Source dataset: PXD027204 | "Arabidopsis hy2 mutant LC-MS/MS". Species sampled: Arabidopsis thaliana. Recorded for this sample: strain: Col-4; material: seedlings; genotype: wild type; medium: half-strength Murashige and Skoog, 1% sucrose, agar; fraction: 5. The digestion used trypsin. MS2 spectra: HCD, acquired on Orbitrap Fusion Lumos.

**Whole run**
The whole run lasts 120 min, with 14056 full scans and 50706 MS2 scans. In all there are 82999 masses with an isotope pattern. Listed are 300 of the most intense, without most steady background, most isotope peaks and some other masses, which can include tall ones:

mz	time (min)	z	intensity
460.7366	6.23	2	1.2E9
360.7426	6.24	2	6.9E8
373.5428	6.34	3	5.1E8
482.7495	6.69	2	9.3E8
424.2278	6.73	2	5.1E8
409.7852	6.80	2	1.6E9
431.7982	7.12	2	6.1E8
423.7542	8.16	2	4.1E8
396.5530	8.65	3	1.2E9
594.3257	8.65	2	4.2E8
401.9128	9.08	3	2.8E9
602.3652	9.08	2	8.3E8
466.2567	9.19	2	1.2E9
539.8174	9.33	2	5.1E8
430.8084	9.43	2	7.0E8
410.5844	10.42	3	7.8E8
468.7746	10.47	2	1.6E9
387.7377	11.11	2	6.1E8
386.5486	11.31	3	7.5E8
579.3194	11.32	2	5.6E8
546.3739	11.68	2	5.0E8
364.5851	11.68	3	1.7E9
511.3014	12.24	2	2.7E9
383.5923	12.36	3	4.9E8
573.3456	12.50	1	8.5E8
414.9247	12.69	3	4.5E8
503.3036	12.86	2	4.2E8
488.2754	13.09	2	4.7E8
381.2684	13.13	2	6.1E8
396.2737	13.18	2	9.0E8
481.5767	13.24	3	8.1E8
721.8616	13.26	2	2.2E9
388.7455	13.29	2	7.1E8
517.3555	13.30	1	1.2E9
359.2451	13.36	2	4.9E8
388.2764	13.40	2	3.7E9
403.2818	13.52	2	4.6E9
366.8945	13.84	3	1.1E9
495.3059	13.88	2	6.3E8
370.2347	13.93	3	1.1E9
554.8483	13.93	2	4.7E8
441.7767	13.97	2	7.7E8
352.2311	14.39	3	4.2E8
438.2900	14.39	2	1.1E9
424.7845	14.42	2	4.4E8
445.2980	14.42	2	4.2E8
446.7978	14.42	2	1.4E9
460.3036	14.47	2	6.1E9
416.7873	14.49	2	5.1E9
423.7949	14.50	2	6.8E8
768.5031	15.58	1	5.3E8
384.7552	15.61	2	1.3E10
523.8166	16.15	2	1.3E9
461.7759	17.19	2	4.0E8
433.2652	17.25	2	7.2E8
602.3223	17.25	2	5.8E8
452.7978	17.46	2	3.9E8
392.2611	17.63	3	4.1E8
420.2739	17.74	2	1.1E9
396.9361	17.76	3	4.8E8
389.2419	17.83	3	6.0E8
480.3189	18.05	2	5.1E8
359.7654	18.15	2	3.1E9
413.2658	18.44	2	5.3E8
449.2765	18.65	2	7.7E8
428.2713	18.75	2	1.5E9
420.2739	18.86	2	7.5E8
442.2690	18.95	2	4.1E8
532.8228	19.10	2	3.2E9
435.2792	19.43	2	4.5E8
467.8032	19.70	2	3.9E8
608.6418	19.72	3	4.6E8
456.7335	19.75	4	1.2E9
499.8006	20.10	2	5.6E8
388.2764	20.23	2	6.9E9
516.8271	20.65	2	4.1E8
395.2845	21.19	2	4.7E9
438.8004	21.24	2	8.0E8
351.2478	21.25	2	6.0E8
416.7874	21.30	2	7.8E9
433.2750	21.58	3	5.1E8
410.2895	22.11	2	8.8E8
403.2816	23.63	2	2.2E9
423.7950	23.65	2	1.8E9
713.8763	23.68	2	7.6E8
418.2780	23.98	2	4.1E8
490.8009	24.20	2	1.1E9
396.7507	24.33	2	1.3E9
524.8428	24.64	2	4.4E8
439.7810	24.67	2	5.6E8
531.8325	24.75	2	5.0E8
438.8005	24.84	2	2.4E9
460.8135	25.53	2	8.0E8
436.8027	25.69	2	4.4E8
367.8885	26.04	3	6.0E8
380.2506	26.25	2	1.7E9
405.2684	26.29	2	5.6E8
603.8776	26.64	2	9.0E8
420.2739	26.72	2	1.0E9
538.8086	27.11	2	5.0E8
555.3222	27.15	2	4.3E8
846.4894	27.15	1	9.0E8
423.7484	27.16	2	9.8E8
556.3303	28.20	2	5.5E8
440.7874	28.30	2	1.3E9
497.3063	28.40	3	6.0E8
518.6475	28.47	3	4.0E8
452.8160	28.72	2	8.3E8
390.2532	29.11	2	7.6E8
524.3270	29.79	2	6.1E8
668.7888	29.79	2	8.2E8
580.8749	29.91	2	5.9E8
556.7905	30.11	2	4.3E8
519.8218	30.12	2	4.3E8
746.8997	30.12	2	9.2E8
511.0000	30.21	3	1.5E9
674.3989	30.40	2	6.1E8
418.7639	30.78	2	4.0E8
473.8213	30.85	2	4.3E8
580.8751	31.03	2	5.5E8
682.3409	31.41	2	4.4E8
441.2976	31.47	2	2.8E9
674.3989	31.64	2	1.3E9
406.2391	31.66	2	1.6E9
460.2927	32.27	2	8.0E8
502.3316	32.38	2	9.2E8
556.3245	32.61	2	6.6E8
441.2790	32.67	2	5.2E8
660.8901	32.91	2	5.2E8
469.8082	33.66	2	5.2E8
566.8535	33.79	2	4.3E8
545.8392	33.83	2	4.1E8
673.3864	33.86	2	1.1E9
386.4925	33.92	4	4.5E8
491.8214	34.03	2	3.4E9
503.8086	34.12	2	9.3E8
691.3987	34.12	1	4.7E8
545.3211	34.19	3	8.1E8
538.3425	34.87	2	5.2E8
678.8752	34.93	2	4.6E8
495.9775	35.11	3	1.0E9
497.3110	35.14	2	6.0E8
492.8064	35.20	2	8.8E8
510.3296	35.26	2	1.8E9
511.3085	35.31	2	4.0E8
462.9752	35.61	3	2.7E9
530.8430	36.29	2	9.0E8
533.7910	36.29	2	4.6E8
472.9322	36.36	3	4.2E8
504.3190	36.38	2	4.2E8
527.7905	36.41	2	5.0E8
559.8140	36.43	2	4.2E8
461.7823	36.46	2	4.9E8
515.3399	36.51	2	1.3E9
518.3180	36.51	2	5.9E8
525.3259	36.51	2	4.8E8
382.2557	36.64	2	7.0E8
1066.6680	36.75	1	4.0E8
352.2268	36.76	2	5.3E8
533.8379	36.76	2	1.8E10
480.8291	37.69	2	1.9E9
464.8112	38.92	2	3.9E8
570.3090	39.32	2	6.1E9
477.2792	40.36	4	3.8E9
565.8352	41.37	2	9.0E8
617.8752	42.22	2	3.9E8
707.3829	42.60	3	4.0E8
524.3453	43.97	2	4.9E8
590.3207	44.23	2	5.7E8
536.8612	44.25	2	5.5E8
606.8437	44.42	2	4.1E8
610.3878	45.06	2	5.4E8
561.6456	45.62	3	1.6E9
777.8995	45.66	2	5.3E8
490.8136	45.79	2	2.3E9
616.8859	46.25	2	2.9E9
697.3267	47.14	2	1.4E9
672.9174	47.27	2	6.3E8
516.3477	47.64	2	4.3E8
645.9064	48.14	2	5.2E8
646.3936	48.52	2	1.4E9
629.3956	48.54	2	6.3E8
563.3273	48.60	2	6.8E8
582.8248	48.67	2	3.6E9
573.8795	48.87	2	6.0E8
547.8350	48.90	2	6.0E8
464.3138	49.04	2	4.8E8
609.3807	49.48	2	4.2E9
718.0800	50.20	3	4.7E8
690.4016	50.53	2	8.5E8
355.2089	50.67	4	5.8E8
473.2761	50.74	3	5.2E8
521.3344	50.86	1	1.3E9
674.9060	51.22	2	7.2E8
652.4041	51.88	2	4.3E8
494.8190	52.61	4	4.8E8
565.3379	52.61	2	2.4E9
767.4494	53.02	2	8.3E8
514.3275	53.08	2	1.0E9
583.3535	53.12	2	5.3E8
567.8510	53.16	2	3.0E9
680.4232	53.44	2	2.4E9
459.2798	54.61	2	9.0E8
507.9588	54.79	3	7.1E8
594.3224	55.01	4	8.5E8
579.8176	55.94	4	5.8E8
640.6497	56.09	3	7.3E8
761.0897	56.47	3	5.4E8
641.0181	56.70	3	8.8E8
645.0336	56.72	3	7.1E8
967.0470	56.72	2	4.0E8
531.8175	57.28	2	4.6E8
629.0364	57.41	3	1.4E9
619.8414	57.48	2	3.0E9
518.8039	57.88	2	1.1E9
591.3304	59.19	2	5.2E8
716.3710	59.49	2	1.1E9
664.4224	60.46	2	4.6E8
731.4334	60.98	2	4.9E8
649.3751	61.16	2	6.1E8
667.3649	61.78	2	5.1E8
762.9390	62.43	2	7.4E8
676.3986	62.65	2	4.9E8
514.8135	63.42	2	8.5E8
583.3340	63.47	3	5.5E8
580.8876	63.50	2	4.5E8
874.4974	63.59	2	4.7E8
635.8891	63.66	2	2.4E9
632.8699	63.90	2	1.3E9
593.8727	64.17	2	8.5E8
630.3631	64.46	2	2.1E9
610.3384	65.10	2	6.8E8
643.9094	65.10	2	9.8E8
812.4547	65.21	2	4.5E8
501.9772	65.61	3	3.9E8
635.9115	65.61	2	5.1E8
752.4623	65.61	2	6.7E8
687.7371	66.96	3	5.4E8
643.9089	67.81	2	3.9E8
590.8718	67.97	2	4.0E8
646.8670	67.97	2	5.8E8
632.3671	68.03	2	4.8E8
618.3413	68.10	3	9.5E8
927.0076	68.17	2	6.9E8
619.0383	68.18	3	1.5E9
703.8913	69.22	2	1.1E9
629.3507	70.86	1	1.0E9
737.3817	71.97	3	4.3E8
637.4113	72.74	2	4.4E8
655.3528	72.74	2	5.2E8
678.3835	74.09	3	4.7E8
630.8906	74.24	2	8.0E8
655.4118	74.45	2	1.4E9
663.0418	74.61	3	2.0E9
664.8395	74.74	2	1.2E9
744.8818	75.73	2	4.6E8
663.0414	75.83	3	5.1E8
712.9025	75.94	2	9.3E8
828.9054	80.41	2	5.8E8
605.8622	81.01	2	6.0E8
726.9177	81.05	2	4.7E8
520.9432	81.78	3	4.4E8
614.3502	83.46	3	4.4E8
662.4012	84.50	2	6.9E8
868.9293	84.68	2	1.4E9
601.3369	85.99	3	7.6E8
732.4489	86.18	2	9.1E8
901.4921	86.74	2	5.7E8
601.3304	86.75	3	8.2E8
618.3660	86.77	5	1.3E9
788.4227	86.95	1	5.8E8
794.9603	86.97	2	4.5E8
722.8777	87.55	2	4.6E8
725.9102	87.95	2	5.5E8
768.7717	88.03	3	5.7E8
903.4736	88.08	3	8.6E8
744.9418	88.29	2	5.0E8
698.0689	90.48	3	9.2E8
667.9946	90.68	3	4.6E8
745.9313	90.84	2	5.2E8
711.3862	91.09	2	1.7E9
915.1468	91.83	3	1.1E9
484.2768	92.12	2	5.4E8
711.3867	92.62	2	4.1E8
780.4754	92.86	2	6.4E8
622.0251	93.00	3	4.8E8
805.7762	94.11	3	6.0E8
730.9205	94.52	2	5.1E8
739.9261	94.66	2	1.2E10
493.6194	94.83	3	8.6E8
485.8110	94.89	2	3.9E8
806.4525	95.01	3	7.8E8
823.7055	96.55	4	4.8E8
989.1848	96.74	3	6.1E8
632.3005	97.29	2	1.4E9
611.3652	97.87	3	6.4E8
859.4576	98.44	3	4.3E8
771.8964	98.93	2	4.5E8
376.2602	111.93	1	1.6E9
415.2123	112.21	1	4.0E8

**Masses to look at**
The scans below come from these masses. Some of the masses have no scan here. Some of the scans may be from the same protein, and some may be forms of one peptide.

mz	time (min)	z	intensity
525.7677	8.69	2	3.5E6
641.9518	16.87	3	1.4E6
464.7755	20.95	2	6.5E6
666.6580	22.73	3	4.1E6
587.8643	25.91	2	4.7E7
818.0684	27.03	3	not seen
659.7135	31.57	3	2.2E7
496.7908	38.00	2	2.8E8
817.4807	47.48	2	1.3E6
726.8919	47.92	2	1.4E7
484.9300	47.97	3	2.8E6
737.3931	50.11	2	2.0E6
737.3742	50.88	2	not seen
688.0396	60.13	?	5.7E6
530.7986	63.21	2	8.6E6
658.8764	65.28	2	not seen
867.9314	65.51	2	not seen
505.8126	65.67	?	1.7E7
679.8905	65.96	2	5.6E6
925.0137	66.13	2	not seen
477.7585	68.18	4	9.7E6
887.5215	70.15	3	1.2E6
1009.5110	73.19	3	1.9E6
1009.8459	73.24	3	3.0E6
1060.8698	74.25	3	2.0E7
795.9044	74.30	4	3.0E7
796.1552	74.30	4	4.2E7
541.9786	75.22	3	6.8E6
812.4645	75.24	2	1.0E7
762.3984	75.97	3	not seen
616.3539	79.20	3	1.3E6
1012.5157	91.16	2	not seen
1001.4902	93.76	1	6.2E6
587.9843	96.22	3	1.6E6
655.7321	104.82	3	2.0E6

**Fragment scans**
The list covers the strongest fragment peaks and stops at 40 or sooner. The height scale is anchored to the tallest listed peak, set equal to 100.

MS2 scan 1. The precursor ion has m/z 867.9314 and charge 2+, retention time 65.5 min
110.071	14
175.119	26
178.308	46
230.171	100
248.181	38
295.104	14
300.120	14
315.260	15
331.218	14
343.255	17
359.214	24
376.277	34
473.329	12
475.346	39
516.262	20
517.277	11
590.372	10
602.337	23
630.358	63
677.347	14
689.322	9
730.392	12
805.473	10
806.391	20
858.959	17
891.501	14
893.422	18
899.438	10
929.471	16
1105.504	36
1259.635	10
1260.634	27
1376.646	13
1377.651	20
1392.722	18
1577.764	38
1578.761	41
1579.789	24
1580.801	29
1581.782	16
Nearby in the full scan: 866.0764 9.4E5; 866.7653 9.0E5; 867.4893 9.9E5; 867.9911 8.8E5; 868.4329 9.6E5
What it could be:
1. [TMT6plex]-EFGNESPDLGLGDR (confidence 99%)
Protein: Probable glycerol-3-phosphate acyltransferase 8 (GPAT8, Q5XF03)
Peaks accounted for:
175.12,y1
230.17,intact tag
300.12,int. SPD
331.22,a1
359.21,b1
517.28,y5
630.36,y6
677.35,b4
806.39,b5
893.42,b6
929.47,y9
1105.50,b8
1376.65,y13
1377.65,y13 M+1

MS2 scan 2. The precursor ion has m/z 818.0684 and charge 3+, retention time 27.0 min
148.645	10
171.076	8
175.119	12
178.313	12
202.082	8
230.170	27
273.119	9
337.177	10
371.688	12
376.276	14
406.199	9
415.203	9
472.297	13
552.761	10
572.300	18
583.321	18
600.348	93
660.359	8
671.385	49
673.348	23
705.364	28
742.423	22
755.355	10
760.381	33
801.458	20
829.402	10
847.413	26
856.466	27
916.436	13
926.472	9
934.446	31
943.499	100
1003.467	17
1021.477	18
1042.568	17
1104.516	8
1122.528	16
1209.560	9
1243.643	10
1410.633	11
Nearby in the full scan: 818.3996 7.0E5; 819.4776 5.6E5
What it could be:
1. [TMT6plex]-NNNTSSSSTSSNVSNAAPLNTR (confidence 99%)
Protein: La-related protein 1B (LARP1B, Q8RWR2)
Peaks accounted for:
175.12,y1
202.08,int. SN
230.17,intact tag
273.12,int. SNA
572.30,b3
583.32,y5-NH3
600.35,y5
671.39,y6
673.35,b4
742.42,y7
760.38,b5
829.40,b6-H2O
847.41,b6
856.47,y8
916.44,b7-H2O
926.47,y9-NH3
934.45,b7
943.50,y9
1003.47,b8-H2O
1021.48,b8
1042.57,y10
1104.52,b9-H2O
1122.53,b9
1209.56,b10
1243.64,y12
1410.63,b12

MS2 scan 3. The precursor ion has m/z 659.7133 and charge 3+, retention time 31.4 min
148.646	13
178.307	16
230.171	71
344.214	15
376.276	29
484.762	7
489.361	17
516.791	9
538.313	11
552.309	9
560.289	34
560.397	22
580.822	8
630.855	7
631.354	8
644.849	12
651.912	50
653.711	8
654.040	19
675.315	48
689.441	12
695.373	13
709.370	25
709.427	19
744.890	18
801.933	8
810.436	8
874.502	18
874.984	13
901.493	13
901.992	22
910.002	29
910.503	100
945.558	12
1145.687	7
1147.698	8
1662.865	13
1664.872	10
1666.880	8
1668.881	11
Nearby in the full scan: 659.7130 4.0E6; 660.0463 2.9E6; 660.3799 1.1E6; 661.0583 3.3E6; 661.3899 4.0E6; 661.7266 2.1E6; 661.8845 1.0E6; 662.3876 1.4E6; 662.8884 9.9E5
What it could be:
1. [TMT6plex]-NTDDK[TMT6plex]AGQEALK[TMT6plex] (confidence 99%)
Protein: Succinate dehydrogenase subunit 5, mitochondrial (SDH5, Q9SX77)
Peaks accounted for:
230.17,intact tag
344.21,b1
376.28,y1
489.36,y2
516.79,b5^2
552.31,b6^2
560.29,b3
560.40,y3
580.82,b7^2
644.85,b8^2
651.91,y8^2
653.71,prec-H2O^3
654.04,prec-NH3^3
675.32,b4
689.44,y4
709.37,b9^2
709.43,y9^2
744.89,b10^2
945.56,y7

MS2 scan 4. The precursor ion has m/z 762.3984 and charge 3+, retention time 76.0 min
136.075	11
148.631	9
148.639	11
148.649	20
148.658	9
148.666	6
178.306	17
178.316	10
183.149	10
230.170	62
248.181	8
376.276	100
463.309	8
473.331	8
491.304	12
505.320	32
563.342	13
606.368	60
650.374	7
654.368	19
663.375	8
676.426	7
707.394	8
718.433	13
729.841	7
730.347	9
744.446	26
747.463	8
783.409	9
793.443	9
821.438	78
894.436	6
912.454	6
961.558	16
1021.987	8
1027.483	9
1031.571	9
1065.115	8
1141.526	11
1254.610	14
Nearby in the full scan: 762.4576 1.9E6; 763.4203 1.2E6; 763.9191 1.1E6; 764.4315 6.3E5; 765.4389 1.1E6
What it could be:
1. [TMT6plex]-AYVSGNPILNDEEYDK[TMT6plex] (confidence 99%)
Protein: PGR5-like protein 1A, chloroplastic (PGRL1A, Q8H112)
Peaks accounted for:
136.08,immonium Y
230.17,intact tag
376.28,y1
491.30,y2
563.34,b3
650.37,b4
654.37,y3
707.39,b5
783.41,y4
793.44,a6
821.44,b6
894.44,y5-H2O
912.45,y5
1027.48,y6
1031.57,b8
1141.53,y7
1254.61,y8

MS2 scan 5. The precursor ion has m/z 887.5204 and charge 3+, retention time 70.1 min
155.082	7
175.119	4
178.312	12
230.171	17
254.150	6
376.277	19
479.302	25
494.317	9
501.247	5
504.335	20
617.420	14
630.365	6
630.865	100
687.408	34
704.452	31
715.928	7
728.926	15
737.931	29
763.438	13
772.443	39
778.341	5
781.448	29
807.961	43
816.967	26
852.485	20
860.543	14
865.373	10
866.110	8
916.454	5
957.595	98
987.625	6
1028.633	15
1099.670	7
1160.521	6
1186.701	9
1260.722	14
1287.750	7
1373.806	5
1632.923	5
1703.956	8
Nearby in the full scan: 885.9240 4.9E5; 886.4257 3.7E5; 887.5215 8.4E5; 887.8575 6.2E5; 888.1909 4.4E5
What it could be:
1. [TMT6plex]-SK[TMT6plex]LAEGTDITSAAPGVSLQK[TMT6plex] (confidence 99%)
Protein: Peroxiredoxin-2F, mitochondrial (PRXIIF, Q9M7T0)
Peaks accounted for:
155.08,int. PG
230.17,intact tag
254.15,int. PGV
376.28,y1
479.30,y7^2
494.32,b5^2
504.34,y2
617.42,y3
630.87,b8^2
687.41,b9^2
704.45,y4
728.93,b10-H2O^2
737.93,b10^2
772.44,b11-H2O^2
781.45,b11^2
807.96,b12-H2O^2
816.97,b12^2
852.49,b13^2
860.54,y6
957.60,y7
987.63,b5
1028.63,y8
1099.67,y9
1186.70,y10
1260.72,b8
1287.75,y11
1373.81,b9
1632.92,b12
1703.96,b13

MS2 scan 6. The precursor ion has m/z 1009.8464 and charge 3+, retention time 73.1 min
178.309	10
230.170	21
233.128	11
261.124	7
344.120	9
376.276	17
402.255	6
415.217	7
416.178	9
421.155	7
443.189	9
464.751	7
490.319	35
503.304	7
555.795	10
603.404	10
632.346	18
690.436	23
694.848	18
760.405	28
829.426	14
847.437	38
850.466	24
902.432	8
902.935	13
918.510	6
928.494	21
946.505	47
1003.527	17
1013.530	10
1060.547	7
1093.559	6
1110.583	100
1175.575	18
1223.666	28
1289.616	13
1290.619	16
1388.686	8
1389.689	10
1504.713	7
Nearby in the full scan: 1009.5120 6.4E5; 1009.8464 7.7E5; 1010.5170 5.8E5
What it could be:
1. [TMT6plex]-ATTEQSVGGDNVDSNVLPYC[Carbamidomethyl]SINK[TMT6plex] isolated at M+1 (confidence 99%)
Protein: a variant or close relative of PGR5-like protein 1A, chloroplastic (PGRL1A, Q8H112)
Peaks accounted for:
230.17,intact tag
233.13,int. PY-CO
261.12,int. PY
344.12,int. GGDN
376.28,y1
402.26,b2
416.18,int. NVDS
421.16,int. PYC[Carbamidomethyl]
490.32,y2
503.30,b3
555.80,y7^2
603.40,y3
632.35,b4
690.44,y4
760.41,b5
829.43,b6-H2O
847.44,b6
850.47,y5
918.51,a7
928.49,b7-H2O
946.51,b7
1003.53,b8
1013.53,y6
1060.55,b9
1093.56,y7-NH3
1110.58,y7
1175.58,b10
1223.67,y8
1289.62,b11
1290.62,b11 M+1
1388.69,b12
1389.69,b12 M+1

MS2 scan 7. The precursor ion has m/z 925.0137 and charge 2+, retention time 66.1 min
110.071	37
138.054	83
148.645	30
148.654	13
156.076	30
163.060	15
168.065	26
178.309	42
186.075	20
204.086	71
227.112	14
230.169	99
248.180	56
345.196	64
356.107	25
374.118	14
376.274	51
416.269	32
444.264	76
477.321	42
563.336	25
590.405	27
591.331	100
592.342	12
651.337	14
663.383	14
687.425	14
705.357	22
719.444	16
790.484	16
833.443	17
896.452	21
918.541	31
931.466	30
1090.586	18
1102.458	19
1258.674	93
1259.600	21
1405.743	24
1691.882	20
What it could be:
1. [TMT6plex]-DVFPAGDQAEITK[TMT6plex] (confidence 99%)
Protein: Probable methyltransferase PMT24 (At1g29470, Q6NPR7)
Peaks accounted for:
230.17,intact tag
345.20,b1
376.27,y1
416.27,a2
444.26,b2
477.32,y2
563.34,a3
590.41,y3
591.33,b3
719.44,y4
790.48,y5
918.54,y6
931.47,b7
1090.59,y8
1258.67,y10
1259.60,b10
1405.74,y11

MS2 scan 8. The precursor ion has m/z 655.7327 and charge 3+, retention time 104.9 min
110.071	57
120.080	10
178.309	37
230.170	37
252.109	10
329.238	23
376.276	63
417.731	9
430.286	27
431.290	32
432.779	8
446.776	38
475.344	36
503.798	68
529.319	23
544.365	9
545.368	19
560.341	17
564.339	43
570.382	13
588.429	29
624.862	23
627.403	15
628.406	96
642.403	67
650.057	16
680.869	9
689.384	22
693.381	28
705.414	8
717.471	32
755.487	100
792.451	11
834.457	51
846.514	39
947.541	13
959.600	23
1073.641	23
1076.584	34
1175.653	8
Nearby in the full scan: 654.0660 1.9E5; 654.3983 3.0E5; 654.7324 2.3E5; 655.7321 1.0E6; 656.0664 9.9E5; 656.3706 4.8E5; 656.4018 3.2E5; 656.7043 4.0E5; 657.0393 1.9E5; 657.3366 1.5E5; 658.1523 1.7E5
What it could be:
1. [TMT6plex]-EAVLLHNLEELVK[TMT6plex] (confidence 99%)
Protein: hypothetical protein (AT9943_LOCUS1679, A0A7G2DXE0)
Peaks accounted for:
110.07,immonium H
230.17,intact tag
252.11,int. HN
376.28,y1
446.78,b6^2
475.34,y2
503.80,b7^2
529.32,b3
560.34,b8^2
588.43,y3
624.86,b9^2
642.40,b4
650.06,prec-NH3^3
680.87,b10-NH3^2
689.38,b10^2
717.47,y4
755.49,b5
846.51,y5
959.60,y6
1073.64,y7
Looks chimeric with: [TMT6plex]-TLFNELEVVEGMK[TMT6plex] (3+, m/z 656.37): y3 564.34, y4 693.38, b4 705.41, y5 792.45, b5 834.46, b6 947.54, b7 1076.58, b8 1175.65

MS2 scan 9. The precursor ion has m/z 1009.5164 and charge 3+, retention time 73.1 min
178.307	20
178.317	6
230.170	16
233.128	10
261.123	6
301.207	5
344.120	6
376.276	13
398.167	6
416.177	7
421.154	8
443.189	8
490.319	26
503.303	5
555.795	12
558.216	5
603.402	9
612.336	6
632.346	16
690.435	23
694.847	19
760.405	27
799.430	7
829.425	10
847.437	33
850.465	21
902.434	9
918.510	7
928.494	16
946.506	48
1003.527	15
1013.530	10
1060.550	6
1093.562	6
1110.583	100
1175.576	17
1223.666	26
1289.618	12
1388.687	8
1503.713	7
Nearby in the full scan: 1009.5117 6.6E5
What it could be:
1. [TMT6plex]-ATTEQSVGGDNVDSNVLPYC[Carbamidomethyl]SINK[TMT6plex] (confidence 99%)
Protein: a variant or close relative of PGR5-like protein 1A, chloroplastic (PGRL1A, Q8H112)
Peaks accounted for:
230.17,intact tag
233.13,int. PY-CO
261.12,int. PY
301.21,b1
344.12,int. GGDN
376.28,y1
416.18,int. NVDS
421.15,int. PYC[Carbamidomethyl]
490.32,y2
503.30,b3
555.80,y7^2
603.40,y3
612.34,y8^2
632.35,b4
690.44,y4
760.41,b5
829.43,b6-H2O
847.44,b6
850.47,y5
918.51,a7
928.49,b7-H2O
946.51,b7
1003.53,b8
1013.53,y6
1060.55,b9
1093.56,y7-NH3
1110.58,y7
1175.58,b10
1223.67,y8
1289.62,b11
1388.69,b12
1503.71,b13

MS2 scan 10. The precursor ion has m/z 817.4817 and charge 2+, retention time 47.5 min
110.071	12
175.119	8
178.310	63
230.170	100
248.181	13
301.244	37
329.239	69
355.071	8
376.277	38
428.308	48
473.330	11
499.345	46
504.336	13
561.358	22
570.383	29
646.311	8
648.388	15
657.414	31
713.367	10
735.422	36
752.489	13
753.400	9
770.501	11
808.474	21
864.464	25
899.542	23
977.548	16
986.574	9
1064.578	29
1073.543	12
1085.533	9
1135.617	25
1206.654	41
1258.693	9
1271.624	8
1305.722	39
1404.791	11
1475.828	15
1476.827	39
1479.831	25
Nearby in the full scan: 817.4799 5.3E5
What it could be:
1. [TMT6plex]-VVAASIESSGQK[TMT6plex] (confidence 99%)
Protein: Uncharacterized protein AT4g24200 (T22A6.30, Q9STX4)
Peaks accounted for:
230.17,intact tag
301.24,a1
329.24,b1
376.28,y1
428.31,b2
499.35,b3
504.34,y2
561.36,y3
570.38,b4
648.39,y4
657.41,b5
735.42,y5
752.49,b6-H2O
770.50,b6
808.47,prec-H2O^2
864.46,y6
899.54,b7
977.55,y7
986.57,b8
1064.58,y8
1135.62,y9
1206.65,y10
1258.69,b11
1305.72,y11

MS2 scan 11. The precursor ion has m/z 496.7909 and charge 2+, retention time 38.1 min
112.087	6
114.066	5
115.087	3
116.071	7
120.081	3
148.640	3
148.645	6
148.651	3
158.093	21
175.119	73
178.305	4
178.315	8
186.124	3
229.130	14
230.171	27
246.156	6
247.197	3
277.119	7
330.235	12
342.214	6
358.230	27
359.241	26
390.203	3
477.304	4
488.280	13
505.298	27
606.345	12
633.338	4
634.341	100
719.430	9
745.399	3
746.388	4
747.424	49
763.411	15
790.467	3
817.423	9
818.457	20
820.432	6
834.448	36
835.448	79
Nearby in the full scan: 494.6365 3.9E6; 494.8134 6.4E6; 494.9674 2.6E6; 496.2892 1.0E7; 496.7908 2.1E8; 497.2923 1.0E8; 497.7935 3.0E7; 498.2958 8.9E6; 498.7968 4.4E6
What it could be: unknown

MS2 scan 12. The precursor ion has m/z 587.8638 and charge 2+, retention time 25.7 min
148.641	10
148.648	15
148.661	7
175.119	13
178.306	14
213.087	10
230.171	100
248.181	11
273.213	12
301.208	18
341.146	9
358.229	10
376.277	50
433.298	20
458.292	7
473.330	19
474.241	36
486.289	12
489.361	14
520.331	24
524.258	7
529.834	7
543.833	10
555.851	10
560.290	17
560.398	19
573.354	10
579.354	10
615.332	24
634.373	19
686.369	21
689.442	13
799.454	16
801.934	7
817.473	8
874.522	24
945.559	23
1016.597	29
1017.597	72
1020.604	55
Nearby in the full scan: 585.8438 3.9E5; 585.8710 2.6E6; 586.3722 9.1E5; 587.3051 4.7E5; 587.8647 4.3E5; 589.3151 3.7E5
Compared with scan 3, this peptide measures about 802.41 Da lighter. Recurring here: scan 3's y1, y2, y3 and y4.
What it could be:
1. [TMT6plex]-AGQEALK[TMT6plex] (confidence 99%)
Protein: Succinate dehydrogenase subunit 5, mitochondrial (SDH5, Q9SX77)
Peaks accounted for:
230.17,intact tag
273.21,a1
301.21,b1
358.23,b2
376.28,y1
458.29,a3
486.29,b3
489.36,y2
560.40,y3
579.35,prec-NH3^2
615.33,b4
686.37,b5
689.44,y4
799.45,b6
874.52,y6

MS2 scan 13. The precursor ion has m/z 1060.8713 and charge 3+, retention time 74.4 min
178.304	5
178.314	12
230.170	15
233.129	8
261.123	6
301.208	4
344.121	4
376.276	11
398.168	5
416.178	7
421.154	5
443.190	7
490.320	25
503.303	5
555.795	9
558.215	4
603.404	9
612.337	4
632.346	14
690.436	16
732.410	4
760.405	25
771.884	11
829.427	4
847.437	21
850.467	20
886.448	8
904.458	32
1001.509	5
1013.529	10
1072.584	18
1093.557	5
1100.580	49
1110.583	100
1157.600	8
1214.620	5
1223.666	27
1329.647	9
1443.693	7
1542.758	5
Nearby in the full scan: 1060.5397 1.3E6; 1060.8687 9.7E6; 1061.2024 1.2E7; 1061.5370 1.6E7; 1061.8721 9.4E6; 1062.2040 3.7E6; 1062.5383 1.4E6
What it could be:
1. [TMT6plex]-ATTEQSGPVGGDNVDSNVLPYC[Carbamidomethyl]SINK[TMT6plex] (confidence 99%)
Protein: PGR5-like protein 1A, chloroplastic (PGRL1A, Q8H112)
Peaks accounted for:
230.17,intact tag
233.13,int. PY-CO
261.12,int. PY
301.21,b1
344.12,int. GGDN
376.28,y1
416.18,int. NVDS
421.15,int. PYC[Carbamidomethyl]
490.32,y2
503.30,b3
555.80,y7^2
603.40,y3
612.34,y8^2
632.35,b4
690.44,y4
732.41,a5
760.41,b5
829.43,b6-H2O
847.44,b6
850.47,y5
886.45,b7-H2O
904.46,b7
1001.51,b8
1013.53,y6
1072.58,a9
1093.56,y7-NH3
1100.58,b9
1110.58,y7
1157.60,b10
1214.62,b11
1223.67,y8
1329.65,b12
1443.69,b13
1542.76,b14

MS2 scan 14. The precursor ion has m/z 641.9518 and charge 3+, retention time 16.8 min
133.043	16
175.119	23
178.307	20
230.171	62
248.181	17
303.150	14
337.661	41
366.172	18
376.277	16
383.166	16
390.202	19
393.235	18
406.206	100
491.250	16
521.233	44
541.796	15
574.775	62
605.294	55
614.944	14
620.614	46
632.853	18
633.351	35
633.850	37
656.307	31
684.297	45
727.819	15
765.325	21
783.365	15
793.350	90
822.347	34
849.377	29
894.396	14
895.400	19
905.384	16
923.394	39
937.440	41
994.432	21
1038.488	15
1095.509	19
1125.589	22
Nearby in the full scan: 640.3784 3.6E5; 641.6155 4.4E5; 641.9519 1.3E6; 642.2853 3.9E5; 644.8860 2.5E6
What it could be:
1. [TMT6plex]-C[Carbamidomethyl]TNC[Carbamidomethyl]GTAM[Oxidation]VYDSGSR (confidence 90%)
Protein: PGR5-like protein 1A, chloroplastic (PGRL1A, Q8H112)
Peaks accounted for:
133.04,immonium C(cam)
175.12,y1
230.17,intact tag
390.20,b1
406.21,y4
491.25,b2
521.23,y5
605.29,b3
620.61,prec-CH4SO^3
684.30,y6
765.33,b4
783.37,y7
822.35,b5
895.40,a6
905.38,b6-H2O
923.39,b6
937.44,y9-CH4SO
994.43,b7
1038.49,y10-CH4SO
1095.51,y11-CH4SO

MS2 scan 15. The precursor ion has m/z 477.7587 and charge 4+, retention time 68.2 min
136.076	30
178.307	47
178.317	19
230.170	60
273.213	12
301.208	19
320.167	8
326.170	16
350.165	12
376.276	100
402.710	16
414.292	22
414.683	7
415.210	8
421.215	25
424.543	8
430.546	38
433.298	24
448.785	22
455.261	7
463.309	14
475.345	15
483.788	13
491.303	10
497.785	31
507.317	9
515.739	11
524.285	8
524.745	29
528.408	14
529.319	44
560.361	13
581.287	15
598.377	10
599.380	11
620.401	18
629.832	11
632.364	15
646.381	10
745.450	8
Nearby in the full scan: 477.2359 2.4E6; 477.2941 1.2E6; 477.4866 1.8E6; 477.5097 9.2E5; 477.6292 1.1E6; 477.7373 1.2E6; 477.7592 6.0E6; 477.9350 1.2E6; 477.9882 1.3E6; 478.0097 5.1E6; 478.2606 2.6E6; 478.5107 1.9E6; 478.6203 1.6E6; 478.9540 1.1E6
What it could be: unknown

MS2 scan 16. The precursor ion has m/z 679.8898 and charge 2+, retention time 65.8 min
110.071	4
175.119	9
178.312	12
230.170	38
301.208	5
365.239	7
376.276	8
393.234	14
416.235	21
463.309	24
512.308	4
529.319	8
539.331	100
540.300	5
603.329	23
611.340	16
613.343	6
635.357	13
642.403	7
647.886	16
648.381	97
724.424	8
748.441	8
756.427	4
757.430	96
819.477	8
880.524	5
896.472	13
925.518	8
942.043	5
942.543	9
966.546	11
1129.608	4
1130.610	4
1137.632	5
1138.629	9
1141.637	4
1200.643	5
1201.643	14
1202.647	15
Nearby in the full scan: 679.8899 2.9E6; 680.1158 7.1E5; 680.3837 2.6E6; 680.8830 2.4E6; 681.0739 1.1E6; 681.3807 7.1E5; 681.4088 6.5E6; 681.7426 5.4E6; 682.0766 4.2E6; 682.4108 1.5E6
What it could be:
1. [TMT6plex]-YFAIGDSK[TMT6plex] (confidence 99%)
Protein: hypothetical protein (AT9943_LOCUS1679, A0A7G2DXE0)
Peaks accounted for:
230.17,intact tag
365.24,a1
376.28,y1
393.23,b1
463.31,y2
512.31,a2
540.30,b2
611.34,b3
635.36,y4
724.42,b4
748.44,y5
819.48,y6
896.47,b6
966.55,y7

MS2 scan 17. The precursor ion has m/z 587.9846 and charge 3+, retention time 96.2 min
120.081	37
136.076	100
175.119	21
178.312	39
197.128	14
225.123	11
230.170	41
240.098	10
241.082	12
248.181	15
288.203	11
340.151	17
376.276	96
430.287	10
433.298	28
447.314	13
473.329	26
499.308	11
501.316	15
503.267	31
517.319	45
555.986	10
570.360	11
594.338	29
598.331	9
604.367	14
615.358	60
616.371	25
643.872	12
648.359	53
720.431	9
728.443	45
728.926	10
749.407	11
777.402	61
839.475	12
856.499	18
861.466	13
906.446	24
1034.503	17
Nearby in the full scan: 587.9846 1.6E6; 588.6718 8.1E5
What it could be:
1. [TMT6plex]-LSSMEEQLNNVLR (confidence 99%)
Protein: ACT domain-containing protein ACR3 (ACR3, O49285)
Peaks accounted for:
175.12,y1
230.17,intact tag
288.20,y2
430.29,b2
499.31,b3-H2O
501.32,y4
517.32,b3
598.33,y5-NH3
615.36,y5
648.36,b4
728.44,y6
749.41,a5
777.40,b5
839.48,y7-NH3
856.50,y7
906.45,b6
1034.50,b7

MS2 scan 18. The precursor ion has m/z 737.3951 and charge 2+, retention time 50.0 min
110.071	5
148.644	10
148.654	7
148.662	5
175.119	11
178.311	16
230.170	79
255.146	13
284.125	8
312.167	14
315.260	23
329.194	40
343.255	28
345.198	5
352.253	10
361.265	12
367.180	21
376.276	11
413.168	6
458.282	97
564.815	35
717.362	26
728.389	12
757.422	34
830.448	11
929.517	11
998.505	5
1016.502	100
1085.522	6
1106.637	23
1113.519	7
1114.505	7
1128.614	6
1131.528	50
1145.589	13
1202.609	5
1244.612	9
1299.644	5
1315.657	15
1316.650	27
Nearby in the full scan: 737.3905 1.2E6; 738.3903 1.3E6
What it could be:
1. [TMT6plex]-IDGSDIVSEGPR (confidence 99%)
Protein: PGR5-like protein 1A, chloroplastic (PGRL1A, Q8H112)
Peaks accounted for:
175.12,y1
230.17,intact tag
255.15,y2-NH3
284.13,int. EGP
312.17,y3-NH3
315.26,a1
329.19,y3
343.26,b1
458.28,b2
717.36,b5
728.39,prec-H2O^2
757.42,y7
830.45,b6
929.52,b7
1016.50,y10
1113.52,y11-H2O
1114.51,y11-NH3
1131.53,y11
1145.59,b9
1202.61,b10

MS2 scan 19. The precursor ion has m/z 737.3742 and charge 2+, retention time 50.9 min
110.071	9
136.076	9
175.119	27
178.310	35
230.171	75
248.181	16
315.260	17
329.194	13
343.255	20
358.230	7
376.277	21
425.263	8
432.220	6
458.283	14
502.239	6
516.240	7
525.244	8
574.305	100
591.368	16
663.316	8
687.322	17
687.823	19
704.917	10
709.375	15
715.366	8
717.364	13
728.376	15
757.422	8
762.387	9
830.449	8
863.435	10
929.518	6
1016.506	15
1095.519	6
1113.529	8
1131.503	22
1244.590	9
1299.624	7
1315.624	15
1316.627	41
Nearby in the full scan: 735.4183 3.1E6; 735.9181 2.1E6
What it could be:
1. [TMT6plex]-IC[Carbamidomethyl]C[Carbamidomethyl]VTYSVSR (confidence 99%)
Protein: Probable glycerol-3-phosphate acyltransferase 8 (GPAT8, Q5XF03)
Peaks accounted for:
136.08,immonium Y
175.12,y1
230.17,intact tag
315.26,a1
343.26,b1
663.32,b3
728.38,prec-H2O^2
762.39,b4
863.44,b5
1095.52,b7-H2O
1113.53,b7
1131.50,y9
1299.62,b9

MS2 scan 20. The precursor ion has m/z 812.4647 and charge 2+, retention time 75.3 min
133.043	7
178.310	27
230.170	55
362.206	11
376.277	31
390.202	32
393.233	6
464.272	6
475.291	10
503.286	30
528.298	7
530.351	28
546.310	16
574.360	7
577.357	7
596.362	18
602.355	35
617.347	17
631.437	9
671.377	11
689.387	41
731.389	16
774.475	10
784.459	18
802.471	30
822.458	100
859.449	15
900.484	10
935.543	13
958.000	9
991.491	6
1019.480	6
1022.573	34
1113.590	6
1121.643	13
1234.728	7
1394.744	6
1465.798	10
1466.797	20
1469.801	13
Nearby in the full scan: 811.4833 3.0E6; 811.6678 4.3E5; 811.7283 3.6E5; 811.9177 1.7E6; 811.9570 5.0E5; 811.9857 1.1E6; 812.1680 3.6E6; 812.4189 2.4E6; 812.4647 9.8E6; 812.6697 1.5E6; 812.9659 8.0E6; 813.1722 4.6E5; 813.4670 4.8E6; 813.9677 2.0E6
What it could be:
1. [TMT6plex]-C[Carbamidomethyl]LVSLPEGYK[TMT6plex] (confidence 99%)
Protein: Probable methyltransferase PMT24 (At1g29470, Q6NPR7)
Peaks accounted for:
133.04,immonium C(cam)
230.17,intact tag
362.21,a1
376.28,y1
390.20,b1
475.29,a2
503.29,b2
574.36,a3
596.36,y3
602.36,b3
671.38,b4-H2O
689.39,b4
774.48,a5
784.46,b5-H2O
802.47,b5
822.46,y5
935.54,y6
1022.57,y7
1121.64,y8
1234.73,y9

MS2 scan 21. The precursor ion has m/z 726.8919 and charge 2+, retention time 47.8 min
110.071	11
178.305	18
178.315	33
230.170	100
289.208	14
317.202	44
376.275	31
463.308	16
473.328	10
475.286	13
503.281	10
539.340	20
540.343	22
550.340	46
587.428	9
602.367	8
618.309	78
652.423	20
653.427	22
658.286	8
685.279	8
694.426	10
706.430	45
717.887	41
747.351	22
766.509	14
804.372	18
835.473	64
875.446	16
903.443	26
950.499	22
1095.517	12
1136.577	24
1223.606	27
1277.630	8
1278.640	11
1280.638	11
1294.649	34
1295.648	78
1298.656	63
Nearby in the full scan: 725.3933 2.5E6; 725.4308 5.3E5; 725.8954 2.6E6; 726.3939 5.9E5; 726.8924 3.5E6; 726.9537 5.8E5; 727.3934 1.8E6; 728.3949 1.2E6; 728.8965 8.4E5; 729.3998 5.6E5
What it could be:
1. [TMT6plex]-SWDEGVSSK[TMT6plex] (confidence 99%)
Protein: Peroxiredoxin-2F, mitochondrial (PRXIIF, Q9M7T0)
Peaks accounted for:
230.17,intact tag
289.21,a1
317.20,b1
376.28,y1
463.31,y2
475.29,a2
503.28,b2
550.34,y3
618.31,b3
706.43,y5
717.89,prec-H2O^2
747.35,b4
804.37,b5
835.47,y6
875.45,a6
903.44,b6
950.50,y7
1136.58,y8

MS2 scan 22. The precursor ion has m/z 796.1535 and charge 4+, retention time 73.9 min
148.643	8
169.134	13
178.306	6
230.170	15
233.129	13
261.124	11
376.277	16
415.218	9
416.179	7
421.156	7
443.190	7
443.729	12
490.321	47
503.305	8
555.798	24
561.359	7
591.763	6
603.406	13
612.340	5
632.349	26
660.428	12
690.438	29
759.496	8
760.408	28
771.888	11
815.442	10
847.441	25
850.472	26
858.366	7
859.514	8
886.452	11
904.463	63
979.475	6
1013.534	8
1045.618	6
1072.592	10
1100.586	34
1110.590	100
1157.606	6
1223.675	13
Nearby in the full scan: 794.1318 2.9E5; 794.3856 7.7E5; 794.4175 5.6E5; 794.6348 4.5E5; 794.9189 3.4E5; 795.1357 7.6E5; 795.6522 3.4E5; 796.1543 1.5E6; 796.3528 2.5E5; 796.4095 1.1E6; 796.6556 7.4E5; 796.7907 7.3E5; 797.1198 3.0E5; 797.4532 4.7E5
What it could be:
1. [TMT6plex]-ATTEQSGPVGGDNVDSNVLPYC[Carbamidomethyl]SINK[TMT6plex] isolated at M+1 (confidence 98%)
Protein: PGR5-like protein 1A, chloroplastic (PGRL1A, Q8H112)
Peaks accounted for:
230.17,intact tag
233.13,int. PY-CO
261.12,int. PY
376.28,y1
416.18,int. NVDS
421.16,int. PYC[Carbamidomethyl]
490.32,y2
503.31,b3
555.80,y7^2
603.41,y3
612.34,y8^2
632.35,b4
690.44,y4
760.41,b5
847.44,b6
850.47,y5
886.45,b7-H2O
904.46,b7
1013.53,y6
1072.59,a9
1100.59,b9
1110.59,y7
1157.61,b10
1223.68,y8

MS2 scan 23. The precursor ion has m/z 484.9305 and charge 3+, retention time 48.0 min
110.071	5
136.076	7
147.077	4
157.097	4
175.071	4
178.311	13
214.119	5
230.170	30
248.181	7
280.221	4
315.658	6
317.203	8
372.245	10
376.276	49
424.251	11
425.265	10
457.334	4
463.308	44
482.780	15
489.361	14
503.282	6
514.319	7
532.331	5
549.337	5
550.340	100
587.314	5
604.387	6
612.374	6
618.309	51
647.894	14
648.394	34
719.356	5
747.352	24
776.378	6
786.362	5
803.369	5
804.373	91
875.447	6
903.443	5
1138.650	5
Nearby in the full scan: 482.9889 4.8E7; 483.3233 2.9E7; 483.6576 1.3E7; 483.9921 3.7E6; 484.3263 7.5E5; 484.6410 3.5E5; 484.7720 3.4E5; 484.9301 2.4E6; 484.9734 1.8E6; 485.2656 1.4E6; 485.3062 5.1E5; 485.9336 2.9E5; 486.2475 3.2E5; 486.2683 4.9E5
The same neutral mass as scan 21, at another charge and at about the same time. Recurring here: scan 21's b2, b3, b4, b5, b6, y1, y2 and y3.
What it could be:
1. [TMT6plex]-SWDEGVSSK[TMT6plex] (confidence 99%)
Protein: Peroxiredoxin-2F, mitochondrial (PRXIIF, Q9M7T0)
Peaks accounted for:
147.08,int. SS-CO
157.10,int. GV
175.07,int. SS
230.17,intact tag
317.20,b1
376.28,y1
463.31,y2
503.28,b2
532.33,y3-H2O
550.34,y3
618.31,b3
719.36,a4
747.35,b4
776.38,a5
786.36,b5-H2O
804.37,b5
875.45,a6
903.44,b6

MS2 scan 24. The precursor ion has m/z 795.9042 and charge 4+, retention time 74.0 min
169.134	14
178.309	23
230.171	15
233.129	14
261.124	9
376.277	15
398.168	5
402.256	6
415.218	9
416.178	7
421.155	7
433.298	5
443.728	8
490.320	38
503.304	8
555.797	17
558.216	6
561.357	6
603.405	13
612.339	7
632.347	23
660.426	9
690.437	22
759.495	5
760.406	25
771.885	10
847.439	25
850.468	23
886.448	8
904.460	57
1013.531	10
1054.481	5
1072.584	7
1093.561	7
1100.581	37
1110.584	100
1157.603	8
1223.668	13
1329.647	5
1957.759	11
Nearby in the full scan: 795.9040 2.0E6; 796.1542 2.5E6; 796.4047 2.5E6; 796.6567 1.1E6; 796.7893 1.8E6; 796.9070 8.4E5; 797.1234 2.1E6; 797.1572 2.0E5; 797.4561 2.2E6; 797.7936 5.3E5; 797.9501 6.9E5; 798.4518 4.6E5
Same neutral mass as scan 13, in a different charge state and at about the same time. Recurring here: scan 13's y3, y4, y5, y6, y7, y7^2, y8 and y8^2.
What it could be:
1. [TMT6plex]-ATTEQSGPVGGDNVDSNVLPYC[Carbamidomethyl]SINK[TMT6plex] (confidence 99%)
Protein: PGR5-like protein 1A, chloroplastic (PGRL1A, Q8H112)
Peaks accounted for:
230.17,intact tag
233.13,int. PY-CO
261.12,int. PY
376.28,y1
402.26,b2
416.18,int. NVDS
421.16,int. PYC[Carbamidomethyl]
490.32,y2
503.30,b3
555.80,y7^2
603.41,y3
612.34,y8^2
632.35,b4
690.44,y4
760.41,b5
847.44,b6
850.47,y5
886.45,b7-H2O
904.46,b7
1013.53,y6
1072.58,a9
1093.56,y7-NH3
1100.58,b9
1110.58,y7
1157.60,b10
1223.67,y8
1329.65,b12

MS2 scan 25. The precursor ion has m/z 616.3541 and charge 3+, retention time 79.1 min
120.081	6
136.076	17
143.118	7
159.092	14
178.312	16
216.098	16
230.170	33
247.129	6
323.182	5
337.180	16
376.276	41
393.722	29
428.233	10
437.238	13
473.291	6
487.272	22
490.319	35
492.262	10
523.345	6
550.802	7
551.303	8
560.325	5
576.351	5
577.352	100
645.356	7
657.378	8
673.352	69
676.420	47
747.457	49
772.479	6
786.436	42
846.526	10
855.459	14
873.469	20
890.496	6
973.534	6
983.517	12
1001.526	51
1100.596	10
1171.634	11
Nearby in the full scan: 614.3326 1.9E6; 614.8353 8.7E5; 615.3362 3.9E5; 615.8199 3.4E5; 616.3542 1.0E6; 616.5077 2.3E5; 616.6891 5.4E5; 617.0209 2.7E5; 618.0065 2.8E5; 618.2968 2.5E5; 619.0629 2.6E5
What it could be:
1. [TMT6plex]-EQWLSQVAVSNK[TMT6plex] (confidence 99%)
Protein: At5g62910 (MQB2.23, Q9FM05)
Peaks accounted for:
159.09,immonium W
216.10,int. SQ
230.17,intact tag
376.28,y1
428.23,int. QWL
473.29,y2-NH3
487.27,b2
490.32,y2
560.33,y3-NH3
577.35,y3
645.36,a3
673.35,b3
676.42,y4
747.46,y5
786.44,b4
846.53,y6
855.46,b5-H2O
873.47,b5
973.53,a6
983.52,b6-H2O
1001.53,b6
1100.60,b7
1171.63,b8

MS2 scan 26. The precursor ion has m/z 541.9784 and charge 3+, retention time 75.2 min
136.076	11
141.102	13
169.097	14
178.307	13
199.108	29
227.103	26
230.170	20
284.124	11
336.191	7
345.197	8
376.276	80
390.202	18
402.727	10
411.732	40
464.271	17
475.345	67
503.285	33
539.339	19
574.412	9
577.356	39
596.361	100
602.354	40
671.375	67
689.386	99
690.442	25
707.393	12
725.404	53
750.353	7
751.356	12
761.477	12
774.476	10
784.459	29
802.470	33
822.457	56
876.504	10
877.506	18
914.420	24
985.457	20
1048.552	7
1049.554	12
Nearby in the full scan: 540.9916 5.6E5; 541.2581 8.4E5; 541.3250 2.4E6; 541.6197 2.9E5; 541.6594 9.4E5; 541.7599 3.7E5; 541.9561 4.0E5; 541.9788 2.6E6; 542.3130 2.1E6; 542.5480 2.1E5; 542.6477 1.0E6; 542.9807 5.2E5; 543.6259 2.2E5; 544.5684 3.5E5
Same neutral mass as scan 20, at another charge and at about the same time. The peaks in common include scan 20's b1, b2, b3, b4, b5, y1, y3 and y5.
What it could be:
1. [TMT6plex]-C[Carbamidomethyl]LVSLPEGYK[TMT6plex] (confidence 99%)
Protein: Probable methyltransferase PMT24 (At1g29470, Q6NPR7)
Peaks accounted for:
136.08,immonium Y
199.11,int. PE-CO
227.10,int. PE
230.17,intact tag
284.12,int. PEG
376.28,y1
390.20,b1
402.73,y5-H2O^2
411.73,y5^2
503.29,b2
539.34,y2
596.36,y3
602.35,b3
671.38,b4-H2O
689.39,b4
707.39,y4-H2O
725.40,y4
774.48,a5
784.46,b5-H2O
802.47,b5
822.46,y5
Looks chimeric with: [TMT6plex]-YAILADDGVVK[TMT6plex] (3+, m/z 541.32): b2 464.27, y2 475.35, y3 574.41, b3 577.36, b4 690.44, b5 761.48, b6 876.50, b8 1048.55

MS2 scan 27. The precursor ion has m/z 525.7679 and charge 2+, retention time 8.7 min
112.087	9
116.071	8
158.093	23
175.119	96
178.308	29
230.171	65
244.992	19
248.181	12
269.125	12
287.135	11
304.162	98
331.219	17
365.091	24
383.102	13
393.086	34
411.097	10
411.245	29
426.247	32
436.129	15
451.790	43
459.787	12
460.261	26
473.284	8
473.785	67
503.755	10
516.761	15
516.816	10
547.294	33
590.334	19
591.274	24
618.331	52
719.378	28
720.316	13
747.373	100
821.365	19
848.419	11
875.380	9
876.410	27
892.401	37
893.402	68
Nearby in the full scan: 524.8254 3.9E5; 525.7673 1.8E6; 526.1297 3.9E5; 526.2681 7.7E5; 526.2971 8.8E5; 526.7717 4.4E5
What it could be:
1. [TMT6plex]-TESAEER (confidence 99%)
Protein: Probable methyltransferase PMT24 (At1g29470, Q6NPR7)
Peaks accounted for:
112.09,immonium R-NH3
158.09,y1-NH3
175.12,y1
230.17,intact tag
287.14,y2-NH3
304.16,y2
331.22,b1
460.26,b2
516.76,prec-H2O^2
547.29,b3
590.33,a4
591.27,y5
618.33,b4
719.38,a5
720.32,y6
747.37,b5
848.42,a6
876.41,b6

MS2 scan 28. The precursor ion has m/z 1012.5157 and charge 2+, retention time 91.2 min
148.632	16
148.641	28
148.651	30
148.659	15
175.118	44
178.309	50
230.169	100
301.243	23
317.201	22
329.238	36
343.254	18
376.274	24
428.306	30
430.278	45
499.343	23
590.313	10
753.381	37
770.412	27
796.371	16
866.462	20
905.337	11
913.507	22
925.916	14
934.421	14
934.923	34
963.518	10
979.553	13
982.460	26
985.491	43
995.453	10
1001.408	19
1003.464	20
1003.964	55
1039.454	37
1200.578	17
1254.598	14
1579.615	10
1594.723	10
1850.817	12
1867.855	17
What it could be:
1. [TMT6plex]-SLC[Carbamidomethyl]YLLC[Carbamidomethyl]DQPDAALR (confidence 99%)
Protein: Serine/threonine-protein kinase BSK1 (BSK1, Q944A7)
Peaks accounted for:
175.12,y1
230.17,intact tag
317.20,b1
430.28,b2
590.31,b3
753.38,b4
770.41,y7
866.46,b5
979.55,b6
1254.60,b8
1594.72,b11

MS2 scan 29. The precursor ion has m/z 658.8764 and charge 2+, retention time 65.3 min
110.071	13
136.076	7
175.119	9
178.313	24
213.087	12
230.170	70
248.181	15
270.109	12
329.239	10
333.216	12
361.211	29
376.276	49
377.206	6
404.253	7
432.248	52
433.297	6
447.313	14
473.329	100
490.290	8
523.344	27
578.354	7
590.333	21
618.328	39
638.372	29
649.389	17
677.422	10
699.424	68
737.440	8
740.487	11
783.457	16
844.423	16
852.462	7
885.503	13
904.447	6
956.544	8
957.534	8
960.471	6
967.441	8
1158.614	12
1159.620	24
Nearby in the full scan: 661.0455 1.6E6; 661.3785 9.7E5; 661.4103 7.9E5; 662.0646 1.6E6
What it could be:
1. [TMT6plex]-MAWPEPK[TMT6plex] (confidence 99%)
Protein: Serine/threonine-protein kinase BSK1 (BSK1, Q944A7)
Peaks accounted for:
230.17,intact tag
333.22,a1
361.21,b1
376.28,y1
404.25,a2
432.25,b2
473.33,y2
590.33,a3
618.33,b3
699.42,y4
844.42,b5
885.50,y5
956.54,y6

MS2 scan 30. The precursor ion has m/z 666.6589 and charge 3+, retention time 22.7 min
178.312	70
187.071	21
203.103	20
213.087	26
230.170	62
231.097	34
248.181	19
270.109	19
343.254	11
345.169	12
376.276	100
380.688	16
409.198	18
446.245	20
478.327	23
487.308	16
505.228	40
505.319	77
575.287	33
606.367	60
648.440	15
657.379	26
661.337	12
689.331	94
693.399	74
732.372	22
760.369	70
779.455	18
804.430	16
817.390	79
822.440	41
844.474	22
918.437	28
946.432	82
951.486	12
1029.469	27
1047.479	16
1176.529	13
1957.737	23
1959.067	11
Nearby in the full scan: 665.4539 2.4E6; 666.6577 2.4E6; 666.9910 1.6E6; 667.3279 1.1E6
What it could be:
1. [TMT6plex]-SEENAGETEESTEK[TMT6plex] (confidence 99%)
Protein: Probable methyltransferase PMT24 (At1g29470, Q6NPR7)
Peaks accounted for:
187.07,int. GE
203.10,int. ET-CO
213.09,int. ET-H2O
230.17,intact tag
231.10,int. ET
376.28,y1
446.25,b2
487.31,y2-H2O
505.32,y2
575.29,b3
606.37,y3
661.34,a4
689.33,b4
693.40,y4
732.37,a5
760.37,b5
804.43,y5-H2O
817.39,b6
822.44,y5
918.44,a7
946.43,b7
951.49,y6
1029.47,b8-H2O
1047.48,b8
1176.53,b9

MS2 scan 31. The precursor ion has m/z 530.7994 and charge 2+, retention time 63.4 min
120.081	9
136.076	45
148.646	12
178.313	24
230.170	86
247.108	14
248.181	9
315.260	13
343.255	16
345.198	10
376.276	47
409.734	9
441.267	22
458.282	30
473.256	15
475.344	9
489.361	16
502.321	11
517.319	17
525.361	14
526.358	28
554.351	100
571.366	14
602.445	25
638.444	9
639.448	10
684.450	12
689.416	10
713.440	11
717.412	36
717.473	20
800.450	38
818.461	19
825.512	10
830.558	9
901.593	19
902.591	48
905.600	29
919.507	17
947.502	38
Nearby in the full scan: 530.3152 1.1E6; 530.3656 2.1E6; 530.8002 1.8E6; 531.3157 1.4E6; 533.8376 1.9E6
What it could be: no peptide assigned

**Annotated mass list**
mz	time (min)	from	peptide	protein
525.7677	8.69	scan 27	[TMT6plex]-TESAEER	At1g29470
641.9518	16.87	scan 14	[TMT6plex]-C[Carbamidomethyl]TNC[Carbamidomethyl]GTAM[Oxidation]VYDSGSR	PGRL1A
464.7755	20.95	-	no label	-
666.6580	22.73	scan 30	[TMT6plex]-SEENAGETEESTEK[TMT6plex]	At1g29470
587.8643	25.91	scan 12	[TMT6plex]-AGQEALK[TMT6plex]	SDH5
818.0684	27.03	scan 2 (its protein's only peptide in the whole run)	[TMT6plex]-NNNTSSSSTSSNVSNAAPLNTR	LARP1B (rests on one peptide)
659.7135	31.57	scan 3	[TMT6plex]-NTDDK[TMT6plex]AGQEALK[TMT6plex]	SDH5
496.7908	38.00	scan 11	no label	-
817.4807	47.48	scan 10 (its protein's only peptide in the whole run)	[TMT6plex]-VVAASIESSGQK[TMT6plex]	T22A6.30 (rests on one peptide)
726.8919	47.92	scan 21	[TMT6plex]-SWDEGVSSK[TMT6plex]	PRXIIF
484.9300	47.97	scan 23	[TMT6plex]-SWDEGVSSK[TMT6plex]	PRXIIF
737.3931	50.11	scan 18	[TMT6plex]-IDGSDIVSEGPR	PGRL1A
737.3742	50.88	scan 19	[TMT6plex]-IC[Carbamidomethyl]C[Carbamidomethyl]VTYSVSR	GPAT8
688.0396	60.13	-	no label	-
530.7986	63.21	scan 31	no label	-
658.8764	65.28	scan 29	[TMT6plex]-MAWPEPK[TMT6plex]	BSK1
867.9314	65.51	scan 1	[TMT6plex]-EFGNESPDLGLGDR	GPAT8
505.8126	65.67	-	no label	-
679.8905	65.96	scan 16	[TMT6plex]-YFAIGDSK[TMT6plex]	hypothetical protein (A0A7G2DXE0)
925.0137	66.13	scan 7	[TMT6plex]-DVFPAGDQAEITK[TMT6plex]	At1g29470
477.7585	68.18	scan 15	no label	-
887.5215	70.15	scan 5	[TMT6plex]-SK[TMT6plex]LAEGTDITSAAPGVSLQK[TMT6plex]	PRXIIF
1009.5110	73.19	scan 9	[TMT6plex]-ATTEQSVGGDNVDSNVLPYC[Carbamidomethyl]SINK[TMT6plex]	a variant or close relative of PGRL1A
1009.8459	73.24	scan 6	[TMT6plex]-ATTEQSVGGDNVDSNVLPYC[Carbamidomethyl]SINK[TMT6plex] isolated at M+1	a variant or close relative of PGRL1A
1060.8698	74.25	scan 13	[TMT6plex]-ATTEQSGPVGGDNVDSNVLPYC[Carbamidomethyl]SINK[TMT6plex]	PGRL1A
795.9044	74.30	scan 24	[TMT6plex]-ATTEQSGPVGGDNVDSNVLPYC[Carbamidomethyl]SINK[TMT6plex]	PGRL1A
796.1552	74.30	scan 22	[TMT6plex]-ATTEQSGPVGGDNVDSNVLPYC[Carbamidomethyl]SINK[TMT6plex] isolated at M+1	PGRL1A
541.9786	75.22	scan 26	[TMT6plex]-C[Carbamidomethyl]LVSLPEGYK[TMT6plex]	At1g29470
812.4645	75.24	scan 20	[TMT6plex]-C[Carbamidomethyl]LVSLPEGYK[TMT6plex]	At1g29470
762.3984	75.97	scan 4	[TMT6plex]-AYVSGNPILNDEEYDK[TMT6plex]	PGRL1A
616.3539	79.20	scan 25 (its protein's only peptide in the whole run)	[TMT6plex]-EQWLSQVAVSNK[TMT6plex]	MQB2.23 (rests on one peptide)
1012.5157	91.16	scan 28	[TMT6plex]-SLC[Carbamidomethyl]YLLC[Carbamidomethyl]DQPDAALR	BSK1
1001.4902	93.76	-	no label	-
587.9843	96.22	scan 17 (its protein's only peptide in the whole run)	[TMT6plex]-LSSMEEQLNNVLR	ACR3 (rests on one peptide)
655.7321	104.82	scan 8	[TMT6plex]-EAVLLHNLEELVK[TMT6plex]	hypothetical protein (A0A7G2DXE0)

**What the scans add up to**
- Scans 1 and 19: 2 peptides of Probable glycerol-3-phosphate acyltransferase 8 (GPAT8, Q5XF03). These scans cover residues 184-197 and 327-336 of its 500 residues.
- Scans 3 and 12: 2 peptides of Succinate dehydrogenase subunit 5, mitochondrial (SDH5, Q9SX77). These scans cover residues 134-145 of its 257 residues.
- Scans 4, 6, 9, 13, 14, 18, 22 and 24: 5 peptides of PGR5-like protein 1A, chloroplastic (PGRL1A, Q8H112) or of its close relatives.
- Scans 5, 21 and 23: 2 peptides of Peroxiredoxin-2F, mitochondrial (PRXIIF, Q9M7T0). These scans cover residues 31-50 and 53-61 of its 201 residues.
- Scans 7, 20, 26, 27 and 30: 4 peptides of Probable methyltransferase PMT24 (At1g29470, Q6NPR7). These scans cover residues 111-117, 183-196, 199-211 and 284-293 of its 770 residues.
- Scans 8 and 16: 2 peptides of hypothetical protein (AT9943_LOCUS1679, A0A7G2DXE0). These scans cover residues 53-65 and 149-156 of its 605 residues.
- Scans 28 and 29: 2 peptides of Serine/threonine-protein kinase BSK1 (BSK1, Q944A7). These scans cover residues 109-115 and 445-459 of its 512 residues.